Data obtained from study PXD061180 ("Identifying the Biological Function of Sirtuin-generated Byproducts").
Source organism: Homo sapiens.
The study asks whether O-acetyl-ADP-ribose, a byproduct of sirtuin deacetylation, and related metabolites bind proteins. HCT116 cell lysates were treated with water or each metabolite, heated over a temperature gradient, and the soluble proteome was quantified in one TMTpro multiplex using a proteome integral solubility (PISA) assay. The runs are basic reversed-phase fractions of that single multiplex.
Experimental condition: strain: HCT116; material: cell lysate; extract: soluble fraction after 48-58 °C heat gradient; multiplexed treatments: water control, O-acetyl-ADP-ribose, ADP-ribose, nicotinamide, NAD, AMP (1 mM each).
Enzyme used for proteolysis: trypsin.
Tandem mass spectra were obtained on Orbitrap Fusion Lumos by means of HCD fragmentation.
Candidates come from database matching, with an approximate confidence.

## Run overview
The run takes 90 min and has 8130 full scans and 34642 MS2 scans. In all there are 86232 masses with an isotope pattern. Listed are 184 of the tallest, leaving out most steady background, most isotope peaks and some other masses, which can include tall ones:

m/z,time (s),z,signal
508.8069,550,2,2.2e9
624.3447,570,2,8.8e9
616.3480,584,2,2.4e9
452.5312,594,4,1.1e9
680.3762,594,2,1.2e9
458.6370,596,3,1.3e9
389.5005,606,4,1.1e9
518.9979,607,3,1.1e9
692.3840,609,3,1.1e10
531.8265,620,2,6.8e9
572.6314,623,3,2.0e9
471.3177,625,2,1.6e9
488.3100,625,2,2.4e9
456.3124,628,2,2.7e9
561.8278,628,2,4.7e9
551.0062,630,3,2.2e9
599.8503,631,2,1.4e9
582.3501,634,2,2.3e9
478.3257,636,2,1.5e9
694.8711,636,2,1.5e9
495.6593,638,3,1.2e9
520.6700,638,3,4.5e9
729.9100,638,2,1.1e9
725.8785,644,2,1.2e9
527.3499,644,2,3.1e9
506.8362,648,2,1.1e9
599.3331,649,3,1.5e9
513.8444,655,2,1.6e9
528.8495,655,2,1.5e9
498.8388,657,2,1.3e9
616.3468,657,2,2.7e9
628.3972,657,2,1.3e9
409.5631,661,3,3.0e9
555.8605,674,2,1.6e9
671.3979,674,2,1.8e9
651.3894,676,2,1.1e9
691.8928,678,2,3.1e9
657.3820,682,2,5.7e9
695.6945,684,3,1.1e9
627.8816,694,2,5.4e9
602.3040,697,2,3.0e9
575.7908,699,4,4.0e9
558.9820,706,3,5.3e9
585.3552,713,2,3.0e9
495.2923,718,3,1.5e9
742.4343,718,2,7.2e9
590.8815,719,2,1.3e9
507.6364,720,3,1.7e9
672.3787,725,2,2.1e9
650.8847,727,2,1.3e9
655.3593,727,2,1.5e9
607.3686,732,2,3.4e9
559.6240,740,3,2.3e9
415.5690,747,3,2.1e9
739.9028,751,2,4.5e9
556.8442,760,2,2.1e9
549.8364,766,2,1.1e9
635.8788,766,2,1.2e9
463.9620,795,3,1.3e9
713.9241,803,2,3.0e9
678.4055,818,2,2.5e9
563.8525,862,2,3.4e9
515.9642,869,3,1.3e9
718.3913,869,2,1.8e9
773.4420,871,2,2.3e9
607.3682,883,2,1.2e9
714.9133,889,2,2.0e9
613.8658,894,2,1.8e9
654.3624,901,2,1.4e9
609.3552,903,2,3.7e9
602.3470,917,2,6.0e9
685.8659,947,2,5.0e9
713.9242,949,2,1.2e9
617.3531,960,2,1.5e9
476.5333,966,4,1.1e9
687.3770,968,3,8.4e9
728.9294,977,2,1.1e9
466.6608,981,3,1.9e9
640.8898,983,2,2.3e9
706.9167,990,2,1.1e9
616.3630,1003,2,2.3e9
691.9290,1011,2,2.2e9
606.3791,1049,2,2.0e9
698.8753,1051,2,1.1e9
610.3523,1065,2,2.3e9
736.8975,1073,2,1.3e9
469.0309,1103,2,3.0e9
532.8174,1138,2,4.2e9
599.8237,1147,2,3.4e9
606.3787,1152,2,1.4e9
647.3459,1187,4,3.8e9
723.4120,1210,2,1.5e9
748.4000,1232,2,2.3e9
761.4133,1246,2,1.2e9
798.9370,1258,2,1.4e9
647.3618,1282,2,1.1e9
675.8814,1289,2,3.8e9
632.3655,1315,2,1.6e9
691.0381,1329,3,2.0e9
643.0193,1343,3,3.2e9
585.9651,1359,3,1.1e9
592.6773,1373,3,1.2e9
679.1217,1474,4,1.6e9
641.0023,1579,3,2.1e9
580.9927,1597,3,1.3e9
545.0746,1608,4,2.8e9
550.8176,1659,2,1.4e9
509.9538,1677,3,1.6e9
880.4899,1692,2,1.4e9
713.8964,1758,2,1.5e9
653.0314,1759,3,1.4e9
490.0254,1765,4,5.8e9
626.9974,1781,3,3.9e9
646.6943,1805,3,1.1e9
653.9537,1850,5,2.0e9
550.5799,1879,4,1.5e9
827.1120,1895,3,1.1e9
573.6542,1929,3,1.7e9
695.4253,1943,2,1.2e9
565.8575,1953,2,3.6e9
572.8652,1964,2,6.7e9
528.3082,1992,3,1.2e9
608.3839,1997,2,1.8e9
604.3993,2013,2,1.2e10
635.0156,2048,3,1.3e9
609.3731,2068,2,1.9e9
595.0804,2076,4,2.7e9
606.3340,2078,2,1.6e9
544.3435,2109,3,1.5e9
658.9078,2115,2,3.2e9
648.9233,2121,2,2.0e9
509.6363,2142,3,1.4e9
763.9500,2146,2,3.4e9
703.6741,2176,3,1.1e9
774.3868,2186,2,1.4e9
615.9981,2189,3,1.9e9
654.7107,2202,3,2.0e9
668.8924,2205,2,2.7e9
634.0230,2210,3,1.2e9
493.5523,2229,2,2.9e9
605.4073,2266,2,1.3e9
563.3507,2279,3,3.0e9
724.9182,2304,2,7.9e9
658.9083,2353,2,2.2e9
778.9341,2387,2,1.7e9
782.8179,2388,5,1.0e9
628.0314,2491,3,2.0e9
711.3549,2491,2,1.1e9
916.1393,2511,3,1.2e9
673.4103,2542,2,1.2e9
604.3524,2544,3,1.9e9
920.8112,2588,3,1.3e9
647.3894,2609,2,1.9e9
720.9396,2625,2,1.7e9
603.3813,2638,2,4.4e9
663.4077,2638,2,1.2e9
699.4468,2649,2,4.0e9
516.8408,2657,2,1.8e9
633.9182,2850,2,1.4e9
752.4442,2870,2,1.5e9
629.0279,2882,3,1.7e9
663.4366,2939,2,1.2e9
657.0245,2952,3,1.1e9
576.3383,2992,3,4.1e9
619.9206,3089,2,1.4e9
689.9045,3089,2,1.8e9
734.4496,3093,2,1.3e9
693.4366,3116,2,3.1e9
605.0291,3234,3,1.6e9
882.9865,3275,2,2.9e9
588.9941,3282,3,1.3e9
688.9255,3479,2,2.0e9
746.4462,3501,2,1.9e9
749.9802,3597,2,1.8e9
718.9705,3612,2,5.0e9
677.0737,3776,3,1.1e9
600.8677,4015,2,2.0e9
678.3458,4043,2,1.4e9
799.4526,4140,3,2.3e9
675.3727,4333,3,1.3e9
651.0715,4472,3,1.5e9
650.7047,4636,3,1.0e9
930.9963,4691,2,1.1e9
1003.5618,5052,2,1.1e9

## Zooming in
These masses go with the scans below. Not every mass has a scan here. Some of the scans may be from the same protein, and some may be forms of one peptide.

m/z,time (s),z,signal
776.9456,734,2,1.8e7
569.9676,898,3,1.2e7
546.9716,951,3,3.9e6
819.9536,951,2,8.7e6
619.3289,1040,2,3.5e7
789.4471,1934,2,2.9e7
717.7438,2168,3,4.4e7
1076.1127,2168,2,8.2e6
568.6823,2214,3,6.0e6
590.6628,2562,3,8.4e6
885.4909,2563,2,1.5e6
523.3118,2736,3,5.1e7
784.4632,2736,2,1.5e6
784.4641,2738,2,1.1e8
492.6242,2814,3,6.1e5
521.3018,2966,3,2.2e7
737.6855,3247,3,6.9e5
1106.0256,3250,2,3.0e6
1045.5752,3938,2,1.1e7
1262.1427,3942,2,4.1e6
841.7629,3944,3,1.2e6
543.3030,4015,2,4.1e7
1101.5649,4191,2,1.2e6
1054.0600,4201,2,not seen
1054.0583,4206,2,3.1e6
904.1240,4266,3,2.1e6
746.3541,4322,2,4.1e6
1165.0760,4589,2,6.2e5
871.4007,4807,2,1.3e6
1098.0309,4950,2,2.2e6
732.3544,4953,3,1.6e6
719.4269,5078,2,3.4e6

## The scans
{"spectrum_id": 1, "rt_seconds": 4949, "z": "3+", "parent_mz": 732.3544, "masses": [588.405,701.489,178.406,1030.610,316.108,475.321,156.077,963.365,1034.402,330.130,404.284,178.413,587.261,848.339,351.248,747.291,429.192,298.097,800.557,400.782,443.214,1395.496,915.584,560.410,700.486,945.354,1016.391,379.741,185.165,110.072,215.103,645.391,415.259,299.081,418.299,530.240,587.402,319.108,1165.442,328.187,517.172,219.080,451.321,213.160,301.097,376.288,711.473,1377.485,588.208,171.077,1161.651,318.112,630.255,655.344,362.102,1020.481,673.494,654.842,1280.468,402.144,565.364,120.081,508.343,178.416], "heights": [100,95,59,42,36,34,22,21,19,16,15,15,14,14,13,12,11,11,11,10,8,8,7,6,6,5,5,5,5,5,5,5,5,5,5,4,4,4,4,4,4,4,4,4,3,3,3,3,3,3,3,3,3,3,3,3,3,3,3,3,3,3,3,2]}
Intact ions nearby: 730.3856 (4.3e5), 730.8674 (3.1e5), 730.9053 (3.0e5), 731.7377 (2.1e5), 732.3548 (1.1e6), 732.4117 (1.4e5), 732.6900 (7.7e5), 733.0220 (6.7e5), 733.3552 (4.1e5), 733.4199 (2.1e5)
Best match: (+304.21)-VAILVDDMADTC(+57.02)GTIC(+57.02)H, very high
Fragment matches:
110.072: imm. H
156.077: y1
185.165: int(LV-CO)
213.160: int(LV)
215.103: y3(2+)
298.097: y2-H2O
301.097: int(TC(+57.02)G-H2O)
316.108: y2
318.112: int(DMA)
319.108: int(TC(+57.02)G)
328.187: int(LVD)
330.130: int(VDD)
362.102: int(DDM)
376.288: a1
404.284: b1
429.192: y3
443.214: int(LVDD)
475.321: b2
530.240: y4
560.410: a3
587.261: y5
588.405: b3
673.494: a4
701.489: b4
747.291: y6
800.557: b5
848.339: y7
915.584: b6
945.354: y8-H2O
963.365: y8
1016.391: y9-H2O
1030.610: b7
1034.402: y9
1161.651: b8
1165.442: y10
1280.468: y11
1377.485: y12-H2O
1395.496: y12

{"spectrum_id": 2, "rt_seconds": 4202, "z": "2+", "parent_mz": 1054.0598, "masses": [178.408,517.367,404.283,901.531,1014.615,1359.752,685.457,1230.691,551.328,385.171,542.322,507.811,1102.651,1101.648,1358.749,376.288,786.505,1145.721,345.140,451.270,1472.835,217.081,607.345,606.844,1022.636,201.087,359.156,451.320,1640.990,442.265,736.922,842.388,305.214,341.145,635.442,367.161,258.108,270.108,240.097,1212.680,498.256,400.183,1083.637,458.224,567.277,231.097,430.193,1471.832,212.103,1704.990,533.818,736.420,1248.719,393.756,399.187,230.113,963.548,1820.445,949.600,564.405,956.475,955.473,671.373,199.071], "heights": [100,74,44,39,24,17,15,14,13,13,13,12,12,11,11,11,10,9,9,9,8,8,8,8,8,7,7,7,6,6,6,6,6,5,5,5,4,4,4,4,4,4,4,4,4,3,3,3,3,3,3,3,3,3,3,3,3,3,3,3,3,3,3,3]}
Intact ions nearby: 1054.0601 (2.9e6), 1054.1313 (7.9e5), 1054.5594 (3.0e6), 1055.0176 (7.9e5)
Best match: (+304.21)-VIPATDLSEQISTAGTEA, very high
Fragment matches:
199.071: int(TD-H2O)
201.087: y2-H2O
212.103: int(TAG-H2O)
217.081: int(TD)
230.113: int(TAG)
231.097: int(TE)
240.097: int(EQ-H2O)
258.108: int(EQ)
305.214: intact tag
345.140: int(SEQ)
359.156: y4-H2O
376.288: a1
385.171: int(PATD)
404.283: b1
430.193: y5-H2O
458.224: int(LSEQ)
498.256: int(PATDL)
517.367: b2
685.457: b4
786.505: b5
901.531: b6
1014.615: b7
1083.637: b8-H2O
1101.648: b8
1102.651: b8+i
1212.680: b9-H2O
1230.691: b9
1358.749: b10
1359.752: b10+i
1471.832: b11

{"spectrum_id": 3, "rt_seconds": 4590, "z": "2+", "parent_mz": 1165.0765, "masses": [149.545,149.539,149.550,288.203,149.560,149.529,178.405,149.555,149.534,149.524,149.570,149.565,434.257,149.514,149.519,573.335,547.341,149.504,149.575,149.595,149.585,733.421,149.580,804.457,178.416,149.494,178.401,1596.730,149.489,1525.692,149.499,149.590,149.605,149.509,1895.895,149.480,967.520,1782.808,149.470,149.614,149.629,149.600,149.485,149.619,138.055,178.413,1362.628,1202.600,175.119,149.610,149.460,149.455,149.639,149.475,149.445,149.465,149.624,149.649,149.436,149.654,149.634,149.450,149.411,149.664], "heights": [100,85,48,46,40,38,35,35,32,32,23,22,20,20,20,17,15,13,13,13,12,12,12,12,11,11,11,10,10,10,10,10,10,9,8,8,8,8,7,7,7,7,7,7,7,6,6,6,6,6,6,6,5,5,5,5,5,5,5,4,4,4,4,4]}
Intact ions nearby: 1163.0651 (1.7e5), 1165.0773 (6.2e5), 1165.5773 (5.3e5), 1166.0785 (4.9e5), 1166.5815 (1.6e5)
Best match: (+304.21)-ELWAYC(+57.02)GSEQLDVADLR, very high
Fragment matches:
175.119: y1
288.203: y2
434.257: b1
547.341: b2
573.335: y5
733.421: b3
804.457: b4
967.520: b5
1202.600: y11
1362.628: y12
1525.692: y13
1596.730: y14
1782.808: y15
1895.895: y16

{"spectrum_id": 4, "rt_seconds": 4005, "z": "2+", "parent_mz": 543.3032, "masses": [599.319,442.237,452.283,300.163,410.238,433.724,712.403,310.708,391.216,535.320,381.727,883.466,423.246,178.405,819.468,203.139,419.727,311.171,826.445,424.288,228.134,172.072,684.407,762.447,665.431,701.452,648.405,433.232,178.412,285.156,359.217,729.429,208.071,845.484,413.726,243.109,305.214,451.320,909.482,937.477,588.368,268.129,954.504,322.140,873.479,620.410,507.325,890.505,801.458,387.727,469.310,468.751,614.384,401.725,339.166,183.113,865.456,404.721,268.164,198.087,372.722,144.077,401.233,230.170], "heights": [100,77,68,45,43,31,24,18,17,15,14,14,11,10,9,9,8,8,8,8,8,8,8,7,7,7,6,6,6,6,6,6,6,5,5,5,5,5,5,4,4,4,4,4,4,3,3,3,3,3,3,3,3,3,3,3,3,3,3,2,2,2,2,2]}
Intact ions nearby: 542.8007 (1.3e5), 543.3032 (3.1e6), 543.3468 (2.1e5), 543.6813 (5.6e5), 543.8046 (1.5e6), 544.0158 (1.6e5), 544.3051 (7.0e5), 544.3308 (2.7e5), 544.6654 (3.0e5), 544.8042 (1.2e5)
Best match: (+304.21)-FM(+15.99)LNGAL, very high
Fragment matches:
203.139: y2
243.109: int(NGA)
285.156: int(LNG)
305.214: intact tag
424.288: a1
452.283: b1
535.320: b2-CH4SO
599.319: b2
648.405: b3-CH4SO
684.407: a3
712.403: b3
762.447: b4-CH4SO
819.468: b5-CH4SO
826.445: b4
865.456: b5-H2O
883.466: b5
890.505: b6-CH4SO
937.477: b6-NH3
954.504: b6

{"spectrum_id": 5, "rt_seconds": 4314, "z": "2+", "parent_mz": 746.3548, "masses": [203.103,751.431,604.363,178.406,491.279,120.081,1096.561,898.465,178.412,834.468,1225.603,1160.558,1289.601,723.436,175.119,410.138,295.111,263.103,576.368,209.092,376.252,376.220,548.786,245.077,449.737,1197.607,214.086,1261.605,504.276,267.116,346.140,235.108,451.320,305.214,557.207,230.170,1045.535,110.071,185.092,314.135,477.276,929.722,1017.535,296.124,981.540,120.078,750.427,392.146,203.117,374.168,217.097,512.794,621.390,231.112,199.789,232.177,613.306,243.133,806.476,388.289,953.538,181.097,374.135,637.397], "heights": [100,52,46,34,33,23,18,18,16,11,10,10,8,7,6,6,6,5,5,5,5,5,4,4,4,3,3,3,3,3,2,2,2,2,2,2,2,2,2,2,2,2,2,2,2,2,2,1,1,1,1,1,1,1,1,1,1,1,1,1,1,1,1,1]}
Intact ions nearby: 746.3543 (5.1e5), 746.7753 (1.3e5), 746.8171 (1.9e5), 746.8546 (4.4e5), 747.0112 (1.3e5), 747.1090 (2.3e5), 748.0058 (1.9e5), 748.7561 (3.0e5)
Best match: (+304.21)-ADIFM(+15.99)FDEPS, very high
Fragment matches:
120.081: imm. F
185.092: y2-H2O
203.103: y2
235.108: int(FD-CO)
245.077: int(DE)
263.103: int(FD)
267.116: int(FM(+15.99)-CO)
295.111: int(FM(+15.99))
305.214: intact tag
314.135: y3-H2O
374.135: int(FDE-H2O)
376.252: b1
392.146: int(FDE)
410.138: int(M(+15.99)FD)
491.279: b2
557.207: int(FM(+15.99)FD)
576.368: a3
604.363: b3
723.436: a4
751.431: b4
834.468: b5-CH4SO
898.465: b5
981.540: b6-CH4SO
1017.535: a6
1045.535: b6
1096.561: b7-CH4SO
1160.558: b7
1225.603: b8-CH4SO
1261.605: a8
1289.601: b8

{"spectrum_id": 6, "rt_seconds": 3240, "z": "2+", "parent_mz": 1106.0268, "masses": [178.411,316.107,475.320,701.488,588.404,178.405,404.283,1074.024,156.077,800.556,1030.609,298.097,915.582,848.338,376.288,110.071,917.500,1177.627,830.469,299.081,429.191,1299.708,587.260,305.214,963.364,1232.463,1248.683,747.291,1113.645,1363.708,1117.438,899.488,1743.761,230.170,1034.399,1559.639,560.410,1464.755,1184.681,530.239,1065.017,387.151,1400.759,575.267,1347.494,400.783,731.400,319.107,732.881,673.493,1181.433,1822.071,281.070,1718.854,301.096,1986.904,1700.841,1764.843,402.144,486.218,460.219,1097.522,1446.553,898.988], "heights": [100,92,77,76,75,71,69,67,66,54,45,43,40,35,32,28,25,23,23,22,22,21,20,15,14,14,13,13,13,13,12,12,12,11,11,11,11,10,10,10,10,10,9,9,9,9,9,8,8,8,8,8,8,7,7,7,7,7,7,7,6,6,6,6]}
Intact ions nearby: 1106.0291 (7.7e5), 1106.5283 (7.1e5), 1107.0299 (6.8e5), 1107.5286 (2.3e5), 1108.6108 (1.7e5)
Against scan 1, the neutral mass is about 16.00 Da heavier. Recurring here: that scan's y2, y3, y4, y5, y6, y7, y8 and y9. Moved by the same mass: that scan's y10 to 1181.433.
Best match: (+304.21)-VAILVDDM(+15.99)ADTC(+57.02)GTIC(+57.02)H, very high
Fragment matches:
110.071: imm. H
156.077: y1
298.097: y2-H2O
301.096: int(TC(+57.02)G-H2O)
305.214: intact tag
316.107: y2
319.107: int(TC(+57.02)G)
376.288: a1
404.283: b1
429.191: y3
475.320: b2
530.239: y4
560.410: a3
587.260: y5
588.404: b3
673.493: a4
701.488: b4
747.291: y6
800.556: b5
848.338: y7
915.582: b6
963.364: y8
1030.609: b7
1034.399: y9
1074.024: parent-CH4SO(2+)
1113.645: b8-CH4SO
1117.438: y10-CH4SO
1181.433: y10
1184.681: b9-CH4SO
1232.463: y11-CH4SO
1248.683: b9
1299.708: b10-CH4SO
1347.494: y12-CH4SO
1363.708: b10
1400.759: b11-CH4SO
1446.553: y13-CH4SO
1464.755: b11
1559.639: y14-CH4SO
1718.854: b14-CH4SO
1743.761: y16-CH4SO
1764.843: b14-H2O

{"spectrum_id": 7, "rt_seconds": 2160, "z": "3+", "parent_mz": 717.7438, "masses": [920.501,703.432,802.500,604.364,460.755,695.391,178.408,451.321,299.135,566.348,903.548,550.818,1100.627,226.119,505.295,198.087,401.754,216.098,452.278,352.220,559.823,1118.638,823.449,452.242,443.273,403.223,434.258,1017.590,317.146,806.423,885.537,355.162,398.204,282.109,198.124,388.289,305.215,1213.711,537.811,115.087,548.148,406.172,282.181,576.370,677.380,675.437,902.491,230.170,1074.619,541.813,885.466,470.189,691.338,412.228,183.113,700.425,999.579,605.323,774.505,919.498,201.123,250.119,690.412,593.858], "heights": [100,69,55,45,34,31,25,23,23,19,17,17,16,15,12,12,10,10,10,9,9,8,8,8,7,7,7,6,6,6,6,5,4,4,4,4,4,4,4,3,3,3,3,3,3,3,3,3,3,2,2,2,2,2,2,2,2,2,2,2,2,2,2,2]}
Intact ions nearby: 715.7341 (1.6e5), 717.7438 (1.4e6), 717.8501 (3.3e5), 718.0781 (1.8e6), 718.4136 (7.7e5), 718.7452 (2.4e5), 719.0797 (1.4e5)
Best match: (+304.21)-EAVVVTNTIPQEDK(+304.21), very high
Fragment matches:
183.113: int(VT-H2O)
198.087: int(TN-H2O)
198.124: int(PQ-CO)
201.123: int(VT)
216.098: int(TN)
226.119: int(PQ)
299.135: int(TNT-H2O)
305.215: intact tag
317.146: int(TNT)
355.162: int(PQE)
403.223: y4-H2O(2+)
412.228: y4(2+)
434.258: b1
451.321: y1
452.242: y5-NH3(2+)
460.755: y5(2+)
470.189: int(PQED)
505.295: b2
566.348: y2
576.370: a3
604.364: b3
675.437: a4
677.380: y3-H2O
695.391: y3
703.432: b4
774.505: a5
802.500: b5
806.423: y4-NH3
823.449: y4
885.537: b6-H2O
902.491: y5-H2O
903.548: b6
920.501: y5
999.579: b7-H2O
1017.590: b7
1100.627: b8-H2O
1118.638: b8
1213.711: b9-H2O

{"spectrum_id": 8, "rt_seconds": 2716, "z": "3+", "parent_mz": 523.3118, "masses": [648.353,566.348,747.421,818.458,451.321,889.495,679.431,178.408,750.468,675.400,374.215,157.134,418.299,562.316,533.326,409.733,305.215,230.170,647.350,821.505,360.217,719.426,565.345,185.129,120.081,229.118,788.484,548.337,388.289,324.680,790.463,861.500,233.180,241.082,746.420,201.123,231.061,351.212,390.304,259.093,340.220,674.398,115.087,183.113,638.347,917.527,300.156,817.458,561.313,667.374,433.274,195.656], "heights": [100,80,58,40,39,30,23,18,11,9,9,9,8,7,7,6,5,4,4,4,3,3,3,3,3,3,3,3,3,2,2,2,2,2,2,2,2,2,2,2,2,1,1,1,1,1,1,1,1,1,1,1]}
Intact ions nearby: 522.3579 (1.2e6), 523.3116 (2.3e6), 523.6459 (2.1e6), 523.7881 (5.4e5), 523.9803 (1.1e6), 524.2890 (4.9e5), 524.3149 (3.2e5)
Best match: (+304.21)-IDDVAALDK(+304.21), very high
Fragment matches:
157.134: int(AL-CO)
185.129: int(AL)
201.123: int(LD-CO)
229.118: int(LD)
231.061: int(DD)
300.156: int(ALD)
305.215: intact tag
340.220: y3(2+)
390.304: a1
418.299: b1
451.321: y1
533.326: b2
548.337: y2-H2O
566.348: y2
648.353: b3
679.431: y3
719.426: a4
747.421: b4
750.468: y4
790.463: a5
818.458: b5
821.505: y5
861.500: a6
889.495: b6

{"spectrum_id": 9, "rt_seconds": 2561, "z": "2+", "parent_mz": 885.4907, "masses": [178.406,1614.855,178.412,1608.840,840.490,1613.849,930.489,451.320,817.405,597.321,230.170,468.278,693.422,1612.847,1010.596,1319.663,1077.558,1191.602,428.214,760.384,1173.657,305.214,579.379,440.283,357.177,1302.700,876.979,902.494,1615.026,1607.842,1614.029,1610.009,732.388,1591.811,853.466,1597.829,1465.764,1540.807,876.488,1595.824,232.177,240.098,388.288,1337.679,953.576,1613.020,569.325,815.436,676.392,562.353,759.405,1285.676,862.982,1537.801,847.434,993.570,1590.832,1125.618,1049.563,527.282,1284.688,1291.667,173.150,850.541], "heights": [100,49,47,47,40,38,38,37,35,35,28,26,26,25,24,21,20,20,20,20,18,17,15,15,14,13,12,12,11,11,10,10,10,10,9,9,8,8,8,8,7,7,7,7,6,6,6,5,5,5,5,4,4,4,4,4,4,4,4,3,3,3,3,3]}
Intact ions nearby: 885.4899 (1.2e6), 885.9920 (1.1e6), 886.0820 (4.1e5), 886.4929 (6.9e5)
Best match: (+304.21)-YEYGIFNQK(+304.21), very high
Fragment matches:
305.214: intact tag
440.283: a1
451.320: y1
468.278: b1
562.353: y2-NH3
569.325: a2
579.379: y2
597.321: b2
676.392: y3-NH3
693.422: y3
732.388: a3
760.384: b3
817.405: b4
840.490: y4
876.488: parent-H2O(2+)
876.979: parent-NH3(2+)
902.494: a5
930.489: b5
953.576: y5
993.570: y6-NH3
1010.596: y6
1049.563: a6
1077.558: b6
1173.657: y7
1191.602: b7
1284.688: y8-H2O
1285.676: y8-NH3
1291.667: a8
1302.700: y8
1319.663: b8

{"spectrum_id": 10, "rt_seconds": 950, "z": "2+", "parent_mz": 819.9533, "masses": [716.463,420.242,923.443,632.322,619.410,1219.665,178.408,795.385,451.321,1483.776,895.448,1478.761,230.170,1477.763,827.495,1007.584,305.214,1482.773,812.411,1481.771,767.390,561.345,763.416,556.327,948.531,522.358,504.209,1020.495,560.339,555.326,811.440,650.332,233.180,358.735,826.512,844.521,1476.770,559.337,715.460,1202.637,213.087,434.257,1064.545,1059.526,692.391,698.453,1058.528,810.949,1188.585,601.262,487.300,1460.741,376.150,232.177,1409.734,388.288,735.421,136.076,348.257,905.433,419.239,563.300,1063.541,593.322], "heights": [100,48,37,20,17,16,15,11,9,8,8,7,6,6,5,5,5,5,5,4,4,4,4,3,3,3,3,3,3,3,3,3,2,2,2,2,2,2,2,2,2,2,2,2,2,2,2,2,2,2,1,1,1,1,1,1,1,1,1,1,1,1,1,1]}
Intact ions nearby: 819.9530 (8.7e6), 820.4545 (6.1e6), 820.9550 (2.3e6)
Best match: (+304.21)-DPDYQPPAK(+304.21), very high
Fragment matches:
136.076: imm. Y
213.087: int(PD)
305.214: intact tag
358.735: y4(2+)
376.150: int(PDY)
420.242: b1
451.321: y1
504.209: int(PDYQ)
522.358: y2
601.262: int(PDYQP)
619.410: y3
632.322: b3
698.453: y4-H2O
716.463: y4
767.390: a4
795.385: b4
810.949: parent-H2O(2+)
811.440: parent-NH3(2+)
827.495: y5-NH3
844.521: y5
895.448: a5
905.433: b5-H2O
923.443: b5
1007.584: y6
1020.495: b6
1188.585: b8
1202.637: y8-NH3
1219.665: y8

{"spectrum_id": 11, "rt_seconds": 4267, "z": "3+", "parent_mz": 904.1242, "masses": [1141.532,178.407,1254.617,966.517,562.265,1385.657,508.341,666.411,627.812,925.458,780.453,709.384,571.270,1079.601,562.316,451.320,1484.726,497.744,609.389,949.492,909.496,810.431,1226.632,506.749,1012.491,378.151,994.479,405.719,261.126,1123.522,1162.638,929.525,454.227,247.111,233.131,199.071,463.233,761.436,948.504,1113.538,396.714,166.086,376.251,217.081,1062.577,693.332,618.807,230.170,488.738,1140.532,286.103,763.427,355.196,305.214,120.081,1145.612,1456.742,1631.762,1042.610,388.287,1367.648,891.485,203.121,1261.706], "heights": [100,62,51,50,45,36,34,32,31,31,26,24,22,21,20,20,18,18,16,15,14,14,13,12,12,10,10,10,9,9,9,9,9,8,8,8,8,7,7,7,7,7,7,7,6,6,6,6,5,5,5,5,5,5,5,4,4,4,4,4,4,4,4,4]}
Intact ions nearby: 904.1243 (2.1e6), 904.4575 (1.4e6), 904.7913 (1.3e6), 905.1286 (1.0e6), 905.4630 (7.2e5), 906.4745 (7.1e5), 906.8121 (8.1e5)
Best match: (+304.21)-AGEFTDSEIMVM(+15.99)LGENGTGK(+304.21), very high
Fragment matches:
120.081: imm. F
199.071: int(TD-H2O)
217.081: int(TD)
233.131: int(M(+15.99)L-CO)
247.111: int(VM(+15.99))
261.126: int(M(+15.99)L)
305.214: intact tag
376.251: b1
378.151: int(MVM(+15.99))
451.320: y1
508.341: y2
562.316: b3
609.389: y3
666.411: y4
709.384: b4
763.427: y5-NH3
780.453: y5
810.431: b5
891.485: y6-H2O
909.496: y6
925.458: b6
948.504: y7-H2O
949.492: y7-NH3
966.517: y7
994.479: b7-H2O
1012.491: b7
1062.577: y8-NH3
1079.601: y8
1113.538: a8
1123.522: b8-H2O
1141.532: b8
1162.638: y9-CH4SO
1226.632: y9
1254.617: b9
1261.706: y10-CH4SO
1367.648: b10-H2O
1385.657: b10
1456.742: y11
1484.726: b11
1631.762: b12

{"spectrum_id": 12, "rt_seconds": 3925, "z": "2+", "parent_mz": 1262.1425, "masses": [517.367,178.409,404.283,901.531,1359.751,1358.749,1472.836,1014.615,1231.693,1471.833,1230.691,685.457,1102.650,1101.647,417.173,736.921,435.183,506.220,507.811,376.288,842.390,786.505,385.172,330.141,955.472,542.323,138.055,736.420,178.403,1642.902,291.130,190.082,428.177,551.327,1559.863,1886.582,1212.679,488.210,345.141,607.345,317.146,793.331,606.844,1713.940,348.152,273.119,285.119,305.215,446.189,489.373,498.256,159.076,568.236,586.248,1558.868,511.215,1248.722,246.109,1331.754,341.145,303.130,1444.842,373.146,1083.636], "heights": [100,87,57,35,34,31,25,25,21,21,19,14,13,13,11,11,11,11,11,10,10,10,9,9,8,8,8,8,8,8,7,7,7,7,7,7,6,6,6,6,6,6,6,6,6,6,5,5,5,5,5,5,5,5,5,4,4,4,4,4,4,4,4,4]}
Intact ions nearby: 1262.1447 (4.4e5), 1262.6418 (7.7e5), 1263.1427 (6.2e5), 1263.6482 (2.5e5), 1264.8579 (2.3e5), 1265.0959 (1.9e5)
Relative to scan 2, this peptide measures about 416.17 Da heavier. Recurring here: that scan's b4, b5, b6, b7, b8, b9, b10 and b11.
Best match: (+304.21)-VIPATDLSEQISTAGTEASGTGN, very high
Fragment matches:
159.076: int(GT)
190.082: y2
246.109: int(SGT)
273.119: y3-H2O
291.130: y3
303.130: int(SGTG)
305.215: intact tag
317.146: int(STAG)
330.141: y4-H2O
345.141: int(SEQ)
348.152: y4
376.288: a1
385.172: int(PATD)
404.283: b1
417.173: y5-H2O
435.183: y5
488.210: y6-H2O
489.373: a2
498.256: int(PATDL)
506.220: y6
517.367: b2
685.457: b4
786.505: b5
793.331: y9
901.531: b6
1014.615: b7
1083.636: b8-H2O
1101.647: b8
1102.650: b8+i
1212.679: b9-H2O
1230.691: b9
1231.693: b9+i
1358.749: b10
1359.751: b10+i
1471.833: b11
1472.836: b11+i
1558.868: b12
1559.863: b12+i

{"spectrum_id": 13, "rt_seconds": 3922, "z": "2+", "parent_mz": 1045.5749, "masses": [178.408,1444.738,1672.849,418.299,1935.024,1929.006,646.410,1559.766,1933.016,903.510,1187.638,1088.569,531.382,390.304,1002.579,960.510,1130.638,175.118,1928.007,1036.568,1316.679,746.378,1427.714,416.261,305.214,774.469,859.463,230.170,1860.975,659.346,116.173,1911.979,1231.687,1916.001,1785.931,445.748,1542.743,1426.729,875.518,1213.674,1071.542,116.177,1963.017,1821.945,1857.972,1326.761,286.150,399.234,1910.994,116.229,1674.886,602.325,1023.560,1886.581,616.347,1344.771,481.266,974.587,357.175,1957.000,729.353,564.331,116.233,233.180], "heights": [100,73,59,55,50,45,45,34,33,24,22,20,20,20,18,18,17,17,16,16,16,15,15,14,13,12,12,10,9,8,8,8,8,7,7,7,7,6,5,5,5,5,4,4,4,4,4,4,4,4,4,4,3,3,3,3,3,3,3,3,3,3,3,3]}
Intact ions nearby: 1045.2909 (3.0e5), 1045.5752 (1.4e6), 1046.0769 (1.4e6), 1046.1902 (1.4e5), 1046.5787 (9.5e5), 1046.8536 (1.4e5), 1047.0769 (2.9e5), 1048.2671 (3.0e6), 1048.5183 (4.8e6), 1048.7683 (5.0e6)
Best match: (+304.21)-IIDQEVQTLSGGELQR, very high
Fragment matches:
175.118: y1
286.150: y2-NH3
305.214: intact tag
357.175: int(IDQ)
390.304: a1
399.234: y3-NH3
416.261: y3
418.299: b1
531.382: b2
602.325: y5
646.410: b3
659.346: y6
729.353: y7-NH3
746.378: y7
774.469: b4
859.463: y8
875.518: a5
903.510: b5
960.510: y9
974.587: a6
1002.579: b6
1036.568: parent-H2O(2+)
1071.542: y10-NH3
1088.569: y10
1130.638: b7
1187.638: y11
1213.674: b8-H2O
1231.687: b8
1316.679: y12
1326.761: b9-H2O
1344.771: b9
1426.729: y13-H2O
1427.714: y13-NH3
1444.738: y13
1542.743: y14-NH3
1559.766: y14
1672.849: y15
1674.886: b13

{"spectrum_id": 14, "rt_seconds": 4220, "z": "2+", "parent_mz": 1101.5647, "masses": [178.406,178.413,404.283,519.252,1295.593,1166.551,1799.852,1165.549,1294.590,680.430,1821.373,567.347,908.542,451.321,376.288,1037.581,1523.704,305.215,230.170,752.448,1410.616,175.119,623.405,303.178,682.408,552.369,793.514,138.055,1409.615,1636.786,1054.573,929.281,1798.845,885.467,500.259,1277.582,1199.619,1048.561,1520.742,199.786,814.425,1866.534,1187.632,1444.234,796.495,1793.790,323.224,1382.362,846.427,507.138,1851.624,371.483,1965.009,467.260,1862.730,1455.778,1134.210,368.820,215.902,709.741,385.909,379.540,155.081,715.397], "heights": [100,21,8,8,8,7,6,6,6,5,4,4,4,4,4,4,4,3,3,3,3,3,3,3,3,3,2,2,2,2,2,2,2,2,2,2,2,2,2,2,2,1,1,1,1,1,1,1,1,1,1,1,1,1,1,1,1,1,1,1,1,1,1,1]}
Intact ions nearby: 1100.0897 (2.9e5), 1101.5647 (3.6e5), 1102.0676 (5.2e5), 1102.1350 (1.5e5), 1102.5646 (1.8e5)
Best match: (+304.21)-VYLIDEPSAYLDSEQR, very high
Fragment matches:
175.119: y1
303.178: y2
305.215: intact tag
376.288: a1
404.283: b1
519.252: y4
567.347: b2
680.430: b3
793.514: b4
908.542: b5
1037.581: b6
1165.549: y10
1166.551: y10+i
1294.590: y11
1295.593: y11+i
1409.615: y12
1410.616: y12+i
1455.778: b10
1798.845: y15

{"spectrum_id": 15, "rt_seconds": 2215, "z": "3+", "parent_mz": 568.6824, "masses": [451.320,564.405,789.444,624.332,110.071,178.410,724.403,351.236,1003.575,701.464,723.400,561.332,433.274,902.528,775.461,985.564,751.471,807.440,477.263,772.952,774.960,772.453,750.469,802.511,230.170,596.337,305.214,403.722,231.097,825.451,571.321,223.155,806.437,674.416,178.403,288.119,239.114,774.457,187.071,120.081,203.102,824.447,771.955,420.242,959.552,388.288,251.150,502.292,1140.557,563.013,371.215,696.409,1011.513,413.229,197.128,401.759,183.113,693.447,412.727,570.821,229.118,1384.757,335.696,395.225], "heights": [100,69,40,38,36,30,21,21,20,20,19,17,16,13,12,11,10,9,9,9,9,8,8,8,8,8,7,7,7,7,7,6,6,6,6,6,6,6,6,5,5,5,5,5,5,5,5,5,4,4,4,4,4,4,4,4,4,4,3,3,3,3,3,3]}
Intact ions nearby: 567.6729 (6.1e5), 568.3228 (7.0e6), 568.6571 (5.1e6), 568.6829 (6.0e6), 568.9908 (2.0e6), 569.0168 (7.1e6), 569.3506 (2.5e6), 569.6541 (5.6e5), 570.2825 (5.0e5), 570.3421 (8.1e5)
Best match: (+304.21)-QQLDLTHLK(+304.21), very high
Fragment matches:
110.071: imm. H
223.155: int(HL-CO)
229.118: int(LD)
239.114: int(TH)
251.150: int(HL)
305.214: intact tag
351.236: y3(2+)
401.759: y4(2+)
433.274: b1
451.320: y1
561.332: b2
563.013: parent-NH3(3+)
564.405: y2
570.821: b7(2+)
674.416: b3
701.464: y3
789.444: b4
802.511: y4
902.528: b5
985.564: b6-H2O
1003.575: b6

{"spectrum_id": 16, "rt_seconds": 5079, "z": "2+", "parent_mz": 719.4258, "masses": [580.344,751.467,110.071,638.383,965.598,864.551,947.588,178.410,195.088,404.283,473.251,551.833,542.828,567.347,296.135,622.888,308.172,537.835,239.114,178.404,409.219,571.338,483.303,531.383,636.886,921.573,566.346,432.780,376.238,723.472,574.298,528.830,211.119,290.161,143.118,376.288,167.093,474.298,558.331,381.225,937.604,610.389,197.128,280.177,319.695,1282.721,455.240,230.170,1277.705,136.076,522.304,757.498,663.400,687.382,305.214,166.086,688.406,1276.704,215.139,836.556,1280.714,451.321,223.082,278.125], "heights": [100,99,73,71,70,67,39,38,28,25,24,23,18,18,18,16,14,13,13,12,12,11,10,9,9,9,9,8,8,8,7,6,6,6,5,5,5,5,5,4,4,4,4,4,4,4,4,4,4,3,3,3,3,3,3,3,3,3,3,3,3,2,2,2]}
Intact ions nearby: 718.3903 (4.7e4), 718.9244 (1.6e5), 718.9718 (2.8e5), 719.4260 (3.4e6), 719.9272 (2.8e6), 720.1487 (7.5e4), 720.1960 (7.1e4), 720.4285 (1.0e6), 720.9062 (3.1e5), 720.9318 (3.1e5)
Best match: (+304.21)-VYAILTHGIF, very high
Fragment matches:
110.071: imm. H
136.076: imm. Y
166.086: y1
167.093: int(HG-CO)
195.088: int(HG)
197.128: int(LT-H2O)
211.119: int(TH-CO)
215.139: int(LT)
239.114: int(TH)
278.125: int(THG-H2O)
296.135: int(THG)
305.214: intact tag
308.172: int(HGI)
376.288: a1
404.283: b1
409.219: int(LTHG)
455.240: y4-H2O
473.251: y4
542.828: b7-H2O(2+)
551.833: b7(2+)
567.347: b2
571.338: b8-H2O(2+)
574.298: y5
580.344: b8(2+)
610.389: a3
636.886: b9(2+)
638.383: b3
687.382: y6
723.472: a4
751.467: b4
836.556: a5
864.551: b5
937.604: a6
947.588: b6-H2O
965.598: b6

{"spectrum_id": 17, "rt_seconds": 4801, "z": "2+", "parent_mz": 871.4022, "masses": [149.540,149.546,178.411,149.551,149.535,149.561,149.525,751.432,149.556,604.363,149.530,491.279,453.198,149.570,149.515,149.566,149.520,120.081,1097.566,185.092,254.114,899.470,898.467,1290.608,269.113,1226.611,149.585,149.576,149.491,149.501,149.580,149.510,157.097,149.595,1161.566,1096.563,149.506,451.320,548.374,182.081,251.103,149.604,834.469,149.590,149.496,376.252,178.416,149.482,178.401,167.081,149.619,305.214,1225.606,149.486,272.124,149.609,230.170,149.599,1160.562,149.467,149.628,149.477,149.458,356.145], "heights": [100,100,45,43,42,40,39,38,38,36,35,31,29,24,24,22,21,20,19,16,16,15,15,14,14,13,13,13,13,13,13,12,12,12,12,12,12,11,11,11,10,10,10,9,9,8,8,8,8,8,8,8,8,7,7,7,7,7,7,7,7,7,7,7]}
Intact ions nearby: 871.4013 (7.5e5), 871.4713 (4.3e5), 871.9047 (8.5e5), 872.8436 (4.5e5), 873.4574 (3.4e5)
Compared with scan 5, the neutral mass is about 250.09 Da heavier. Shared peaks include that scan's b1, b2, b3, b4, b5 and b7. Shifted by that mass: scan 5's y2 to 453.198 (y4 here).
Best match: (+304.21)-ADIFM(+15.99)FDEPSSY, very high
Fragment matches:
120.081: imm. F
182.081: y1
251.103: y2-H2O
269.113: y2
305.214: intact tag
356.145: y3
376.252: b1
453.198: y4
491.279: b2
604.363: b3
751.432: b4
834.469: b5-CH4SO
898.467: b5
899.470: b5+i
1096.563: b7-CH4SO
1160.562: b7
1225.606: b8-CH4SO

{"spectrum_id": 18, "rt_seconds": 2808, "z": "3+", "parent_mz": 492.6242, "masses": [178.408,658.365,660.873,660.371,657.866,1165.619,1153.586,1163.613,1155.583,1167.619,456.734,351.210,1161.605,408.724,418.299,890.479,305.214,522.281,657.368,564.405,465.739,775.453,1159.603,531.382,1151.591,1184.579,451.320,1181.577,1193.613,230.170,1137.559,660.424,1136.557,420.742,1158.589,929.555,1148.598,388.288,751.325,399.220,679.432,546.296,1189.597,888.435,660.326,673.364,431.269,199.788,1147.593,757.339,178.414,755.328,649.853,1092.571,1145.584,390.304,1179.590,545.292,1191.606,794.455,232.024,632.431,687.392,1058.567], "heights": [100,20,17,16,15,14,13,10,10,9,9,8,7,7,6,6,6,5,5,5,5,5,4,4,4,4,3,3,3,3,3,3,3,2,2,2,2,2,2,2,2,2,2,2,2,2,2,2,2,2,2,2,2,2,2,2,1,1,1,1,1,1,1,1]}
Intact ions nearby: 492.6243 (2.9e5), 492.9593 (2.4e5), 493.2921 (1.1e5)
Best match: (+304.21)-ILEDDLK(+304.21) and a sodium ion in place of a proton (+21.982 Da), position not fixed by the fragments, low
Fragment matches:
305.214: intact tag
351.210: y3(2+)
390.304: a1
408.724: y4(2+)
418.299: b1
451.320: y1
531.382: b2
564.405: y2
632.431: a3
660.424: b3
775.453: b4
1058.567: y6

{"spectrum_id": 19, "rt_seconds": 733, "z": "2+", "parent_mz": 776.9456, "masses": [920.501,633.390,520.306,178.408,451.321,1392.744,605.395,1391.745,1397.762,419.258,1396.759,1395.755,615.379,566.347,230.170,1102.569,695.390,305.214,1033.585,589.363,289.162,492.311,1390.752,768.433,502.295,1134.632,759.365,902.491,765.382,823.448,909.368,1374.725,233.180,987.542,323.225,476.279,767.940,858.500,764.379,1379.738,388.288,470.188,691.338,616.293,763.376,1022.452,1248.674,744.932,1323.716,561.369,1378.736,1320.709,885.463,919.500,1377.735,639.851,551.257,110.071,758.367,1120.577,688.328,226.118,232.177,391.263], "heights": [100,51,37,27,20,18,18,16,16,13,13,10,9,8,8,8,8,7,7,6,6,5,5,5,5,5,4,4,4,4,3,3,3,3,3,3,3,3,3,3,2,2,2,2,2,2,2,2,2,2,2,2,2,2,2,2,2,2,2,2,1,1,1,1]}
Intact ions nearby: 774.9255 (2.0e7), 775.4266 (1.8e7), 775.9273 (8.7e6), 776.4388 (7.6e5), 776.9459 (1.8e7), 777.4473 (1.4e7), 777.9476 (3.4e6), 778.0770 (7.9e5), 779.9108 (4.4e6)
Against scan 7, the neutral mass is about 598.33 Da lighter. The peaks in common include that scan's y1, y2, y3, y4 and y5. Moved by the same mass: that scan's b7 to 419.258 (b1 here), b8 to 520.306 (b2 here).
Best match: (+304.21)-NTIPQEDK(+304.21), very high
Fragment matches:
226.118: int(PQ)
305.214: intact tag
391.263: a1
419.258: b1
451.321: y1
470.188: int(PQED)
492.311: a2
502.295: b2-H2O
520.306: b2
566.347: y2
605.395: a3
615.379: b3-H2O
633.390: b3
695.390: y3
767.940: parent-H2O(2+)
768.433: parent-NH3(2+)
823.448: y4
858.500: b5
902.491: y5-H2O
920.501: y5
987.542: b6
1033.585: y6
1102.569: b7
1134.632: y7

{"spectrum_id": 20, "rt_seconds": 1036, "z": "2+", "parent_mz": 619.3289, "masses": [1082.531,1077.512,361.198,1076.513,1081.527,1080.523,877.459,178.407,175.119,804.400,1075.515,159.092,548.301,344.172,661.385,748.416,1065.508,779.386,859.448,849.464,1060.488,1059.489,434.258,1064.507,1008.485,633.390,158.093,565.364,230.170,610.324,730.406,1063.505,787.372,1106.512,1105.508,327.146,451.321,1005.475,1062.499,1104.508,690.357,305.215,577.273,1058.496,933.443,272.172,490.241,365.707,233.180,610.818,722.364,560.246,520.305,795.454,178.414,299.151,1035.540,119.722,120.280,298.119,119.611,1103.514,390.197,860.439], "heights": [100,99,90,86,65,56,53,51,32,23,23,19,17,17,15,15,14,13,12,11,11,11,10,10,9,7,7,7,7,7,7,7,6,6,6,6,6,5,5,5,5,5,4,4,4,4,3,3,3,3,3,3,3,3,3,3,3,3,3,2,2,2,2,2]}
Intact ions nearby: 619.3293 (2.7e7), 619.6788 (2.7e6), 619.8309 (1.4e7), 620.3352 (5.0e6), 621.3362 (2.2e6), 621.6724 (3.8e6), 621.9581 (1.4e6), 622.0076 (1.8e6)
Best match: (+304.21)-ENISEWR, very high
Fragment matches:
158.093: y1-NH3
159.092: imm. W
175.119: y1
305.215: intact tag
344.172: y2-NH3
361.198: y2
434.258: b1
490.241: y3
520.305: a2
548.301: b2
560.246: y4-NH3
577.273: y4
610.324: parent-H2O(2+)
610.818: parent-NH3(2+)
633.390: a3
661.385: b3
690.357: y5
730.406: b4-H2O
748.416: b4
787.372: y6-NH3
804.400: y6
849.464: a5
859.448: b5-H2O
860.439: b5-NH3
877.459: b5

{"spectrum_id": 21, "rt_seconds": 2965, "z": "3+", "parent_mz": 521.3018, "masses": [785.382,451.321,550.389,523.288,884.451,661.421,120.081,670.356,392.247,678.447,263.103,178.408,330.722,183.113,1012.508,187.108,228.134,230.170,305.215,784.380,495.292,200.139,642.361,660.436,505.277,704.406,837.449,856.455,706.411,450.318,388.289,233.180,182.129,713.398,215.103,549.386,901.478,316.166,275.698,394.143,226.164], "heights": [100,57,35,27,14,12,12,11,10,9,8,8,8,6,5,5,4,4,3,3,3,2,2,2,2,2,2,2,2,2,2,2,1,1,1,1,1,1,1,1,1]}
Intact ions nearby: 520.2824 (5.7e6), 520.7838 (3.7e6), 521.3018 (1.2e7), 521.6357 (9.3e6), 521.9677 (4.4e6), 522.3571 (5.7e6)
Best match: (+304.21)-SMFDVQVK(+304.21), very high
Fragment matches:
120.081: imm. F
187.108: int(DV-CO)
200.139: int(VQ-CO)
215.103: int(DV)
226.164: y1(2+)
228.134: int(VQ)
263.103: int(FD)
275.698: y2(2+)
305.215: intact tag
392.247: b1
394.143: int(MFD)
451.321: y1
495.292: a2
505.277: b2-H2O
523.288: b2
550.389: y2
642.361: a3
660.436: y3-H2O
661.421: y3-NH3
670.356: b3
678.447: y3
785.382: b4
856.455: a5
884.451: b5
1012.508: b6

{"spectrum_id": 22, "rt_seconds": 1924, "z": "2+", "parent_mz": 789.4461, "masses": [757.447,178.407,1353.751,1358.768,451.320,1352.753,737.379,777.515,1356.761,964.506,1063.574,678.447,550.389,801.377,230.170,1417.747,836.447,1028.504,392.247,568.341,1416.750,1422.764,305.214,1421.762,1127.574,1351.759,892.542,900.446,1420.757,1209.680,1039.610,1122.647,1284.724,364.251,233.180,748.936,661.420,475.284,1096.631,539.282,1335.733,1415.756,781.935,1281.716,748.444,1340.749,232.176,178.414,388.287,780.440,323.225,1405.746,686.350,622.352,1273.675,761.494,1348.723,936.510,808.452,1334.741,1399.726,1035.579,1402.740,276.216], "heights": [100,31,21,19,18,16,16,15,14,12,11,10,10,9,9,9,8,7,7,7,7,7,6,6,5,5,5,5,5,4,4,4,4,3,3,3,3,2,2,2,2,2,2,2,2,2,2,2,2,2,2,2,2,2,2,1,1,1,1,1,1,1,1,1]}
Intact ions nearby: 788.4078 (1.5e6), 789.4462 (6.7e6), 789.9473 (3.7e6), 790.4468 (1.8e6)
Relative to scan 21, this peptide measures about 15.99 Da heavier. Recurring here: scan 21's b1, y1, y2 and y3. Moved by the same mass: that scan's b2 to 539.282, b3 to 686.350, b4 to 801.377, b5 to 900.446, b6 to 1028.504.
Best match: (+304.21)-SM(+15.99)FDVQVK(+304.21), very high
Fragment matches:
305.214: intact tag
364.251: a1
392.247: b1
451.320: y1
475.284: b2-CH4SO
539.282: b2
550.389: y2
622.352: b3-CH4SO
661.420: y3-NH3
678.447: y3
686.350: b3
737.379: b4-CH4SO
757.447: parent-CH4SO(2+)
777.515: y4
780.440: parent-H2O(2+)
801.377: b4
836.447: b5-CH4SO
892.542: y5
900.446: b5
964.506: b6-CH4SO
1028.504: b6
1039.610: y6
1063.574: b7-CH4SO
1122.647: y7-CH4SO
1127.574: b7

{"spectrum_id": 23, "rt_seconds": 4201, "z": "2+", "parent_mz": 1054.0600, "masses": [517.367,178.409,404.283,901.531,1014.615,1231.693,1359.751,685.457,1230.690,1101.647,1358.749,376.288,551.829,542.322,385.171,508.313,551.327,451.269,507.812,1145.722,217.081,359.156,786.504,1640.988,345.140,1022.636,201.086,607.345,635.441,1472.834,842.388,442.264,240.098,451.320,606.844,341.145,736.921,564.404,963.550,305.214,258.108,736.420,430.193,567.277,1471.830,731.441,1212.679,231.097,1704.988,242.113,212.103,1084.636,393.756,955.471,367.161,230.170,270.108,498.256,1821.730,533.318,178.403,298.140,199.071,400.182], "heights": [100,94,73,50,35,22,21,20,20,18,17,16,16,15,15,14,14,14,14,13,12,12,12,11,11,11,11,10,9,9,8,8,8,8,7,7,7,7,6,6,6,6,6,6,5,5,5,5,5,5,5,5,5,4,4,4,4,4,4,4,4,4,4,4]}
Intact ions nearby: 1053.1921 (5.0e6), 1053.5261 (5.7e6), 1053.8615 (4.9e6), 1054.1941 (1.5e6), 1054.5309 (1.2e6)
Same precursor as scan 2 and at about the same time. The peaks in common include scan 2's b4, b5, b6, b7, b8, b9, b10 and b11.
Best match: (+304.21)-VIPATDLSEQISTAGTEA, very high
Fragment matches:
199.071: int(TD-H2O)
201.086: y2-H2O
217.081: int(TD)
231.097: int(TE)
240.098: int(EQ-H2O)
258.108: int(EQ)
305.214: intact tag
345.140: int(SEQ)
359.156: y4-H2O
376.288: a1
385.171: int(PATD)
404.283: b1
430.193: y5-H2O
498.256: int(PATDL)
517.367: b2
685.457: b4
786.504: b5
901.531: b6
1014.615: b7
1101.647: b8
1212.679: b9-H2O
1230.690: b9
1231.693: b9+i
1358.749: b10
1359.751: b10+i
1471.830: b11
1472.834: b11+i

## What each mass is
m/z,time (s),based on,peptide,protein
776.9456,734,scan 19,(+304.21)-NTIPQEDK(+304.21),PRPS1 (or a close relative)
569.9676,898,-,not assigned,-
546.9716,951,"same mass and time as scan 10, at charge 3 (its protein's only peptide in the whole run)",(+304.21)-DPDYQPPAK(+304.21),CTCF (rests on one peptide)
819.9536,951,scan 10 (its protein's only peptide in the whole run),(+304.21)-DPDYQPPAK(+304.21),CTCF (rests on one peptide)
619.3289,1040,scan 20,(+304.21)-ENISEWR,PRPS1
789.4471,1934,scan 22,(+304.21)-SM(+15.99)FDVQVK(+304.21),PYGL
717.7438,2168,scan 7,(+304.21)-EAVVVTNTIPQEDK(+304.21),PRPS1 (or a close relative)
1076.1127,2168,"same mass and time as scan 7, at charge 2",(+304.21)-EAVVVTNTIPQEDK(+304.21),PRPS1 (or a close relative)
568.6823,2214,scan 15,(+304.21)-QQLDLTHLK(+304.21),ABCE1
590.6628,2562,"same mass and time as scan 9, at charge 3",(+304.21)-YEYGIFNQK(+304.21),PYGL
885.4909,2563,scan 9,(+304.21)-YEYGIFNQK(+304.21),PYGL
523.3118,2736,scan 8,(+304.21)-IDDVAALDK(+304.21),PYGL
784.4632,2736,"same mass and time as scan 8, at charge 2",(+304.21)-IDDVAALDK(+304.21),PYGL
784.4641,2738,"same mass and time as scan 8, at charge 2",(+304.21)-IDDVAALDK(+304.21),PYGL
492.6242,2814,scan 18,"(+304.21)-ILEDDLK(+304.21) plus a sodium ion in place of a proton (+21.982 Da), site not determined (only a guess)","ABCE1, if the peptide is right"
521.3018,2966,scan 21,(+304.21)-SMFDVQVK(+304.21),PYGL
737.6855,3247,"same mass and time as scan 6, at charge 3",(+304.21)-VAILVDDM(+15.99)ADTC(+57.02)GTIC(+57.02)H,PRPS1 (or a close relative)
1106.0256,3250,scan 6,(+304.21)-VAILVDDM(+15.99)ADTC(+57.02)GTIC(+57.02)H,PRPS1 (or a close relative)
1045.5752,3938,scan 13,(+304.21)-IIDQEVQTLSGGELQR,ABCE1
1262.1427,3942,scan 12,(+304.21)-VIPATDLSEQISTAGTEASGTGN,PYGL
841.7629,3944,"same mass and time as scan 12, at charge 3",(+304.21)-VIPATDLSEQISTAGTEASGTGN,PYGL
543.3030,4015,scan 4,(+304.21)-FM(+15.99)LNGAL,PYGL (or a close relative)
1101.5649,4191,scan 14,(+304.21)-VYLIDEPSAYLDSEQR,ABCE1
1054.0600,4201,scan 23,(+304.21)-VIPATDLSEQISTAGTEA,PYGL
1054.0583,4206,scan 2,(+304.21)-VIPATDLSEQISTAGTEA,PYGL
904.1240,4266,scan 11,(+304.21)-AGEFTDSEIMVM(+15.99)LGENGTGK(+304.21),ABCE1
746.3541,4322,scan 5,(+304.21)-ADIFM(+15.99)FDEPS,ABCE1
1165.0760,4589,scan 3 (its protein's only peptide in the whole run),(+304.21)-ELWAYC(+57.02)GSEQLDVADLR,MTR (rests on one peptide)
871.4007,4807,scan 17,(+304.21)-ADIFM(+15.99)FDEPSSY,ABCE1
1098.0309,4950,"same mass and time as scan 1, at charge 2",(+304.21)-VAILVDDMADTC(+57.02)GTIC(+57.02)H,PRPS1 (or a close relative)
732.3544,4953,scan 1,(+304.21)-VAILVDDMADTC(+57.02)GTIC(+57.02)H,PRPS1 (or a close relative)
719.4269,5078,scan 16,(+304.21)-VYAILTHGIF,PRPS1 (or a close relative)

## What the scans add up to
- Scans 1, 6, 7, 16, 19 and 20: 5 peptides of Ribose-phosphate pyrophosphokinase 1 (PRPS1, P60891). These scans cover residues 157-163, 215-231, 244-253 and 267-280 of its 318 residues. 4 of the peptides could also come from a close relative.
- Scans 2, 4, 8, 9, 12, 21, 22 and 23: 6 peptides of Glycogen phosphorylase, liver form (PYGL, P06737). These scans cover residues 162-170, 562-569, 657-679, 682-688 and 716-724 of its 847 residues. 1 of the peptides could also come from a close relative.
- Scans 5, 11, 13, 14, 15 and 17: 6 peptides of ATP-binding cassette sub-family E member 1 (ABCE1, P61221). These scans cover residues 202-210, 235-246, 366-385, 454-469 and 482-497 of its 599 residues. Scan 18 may belong here too.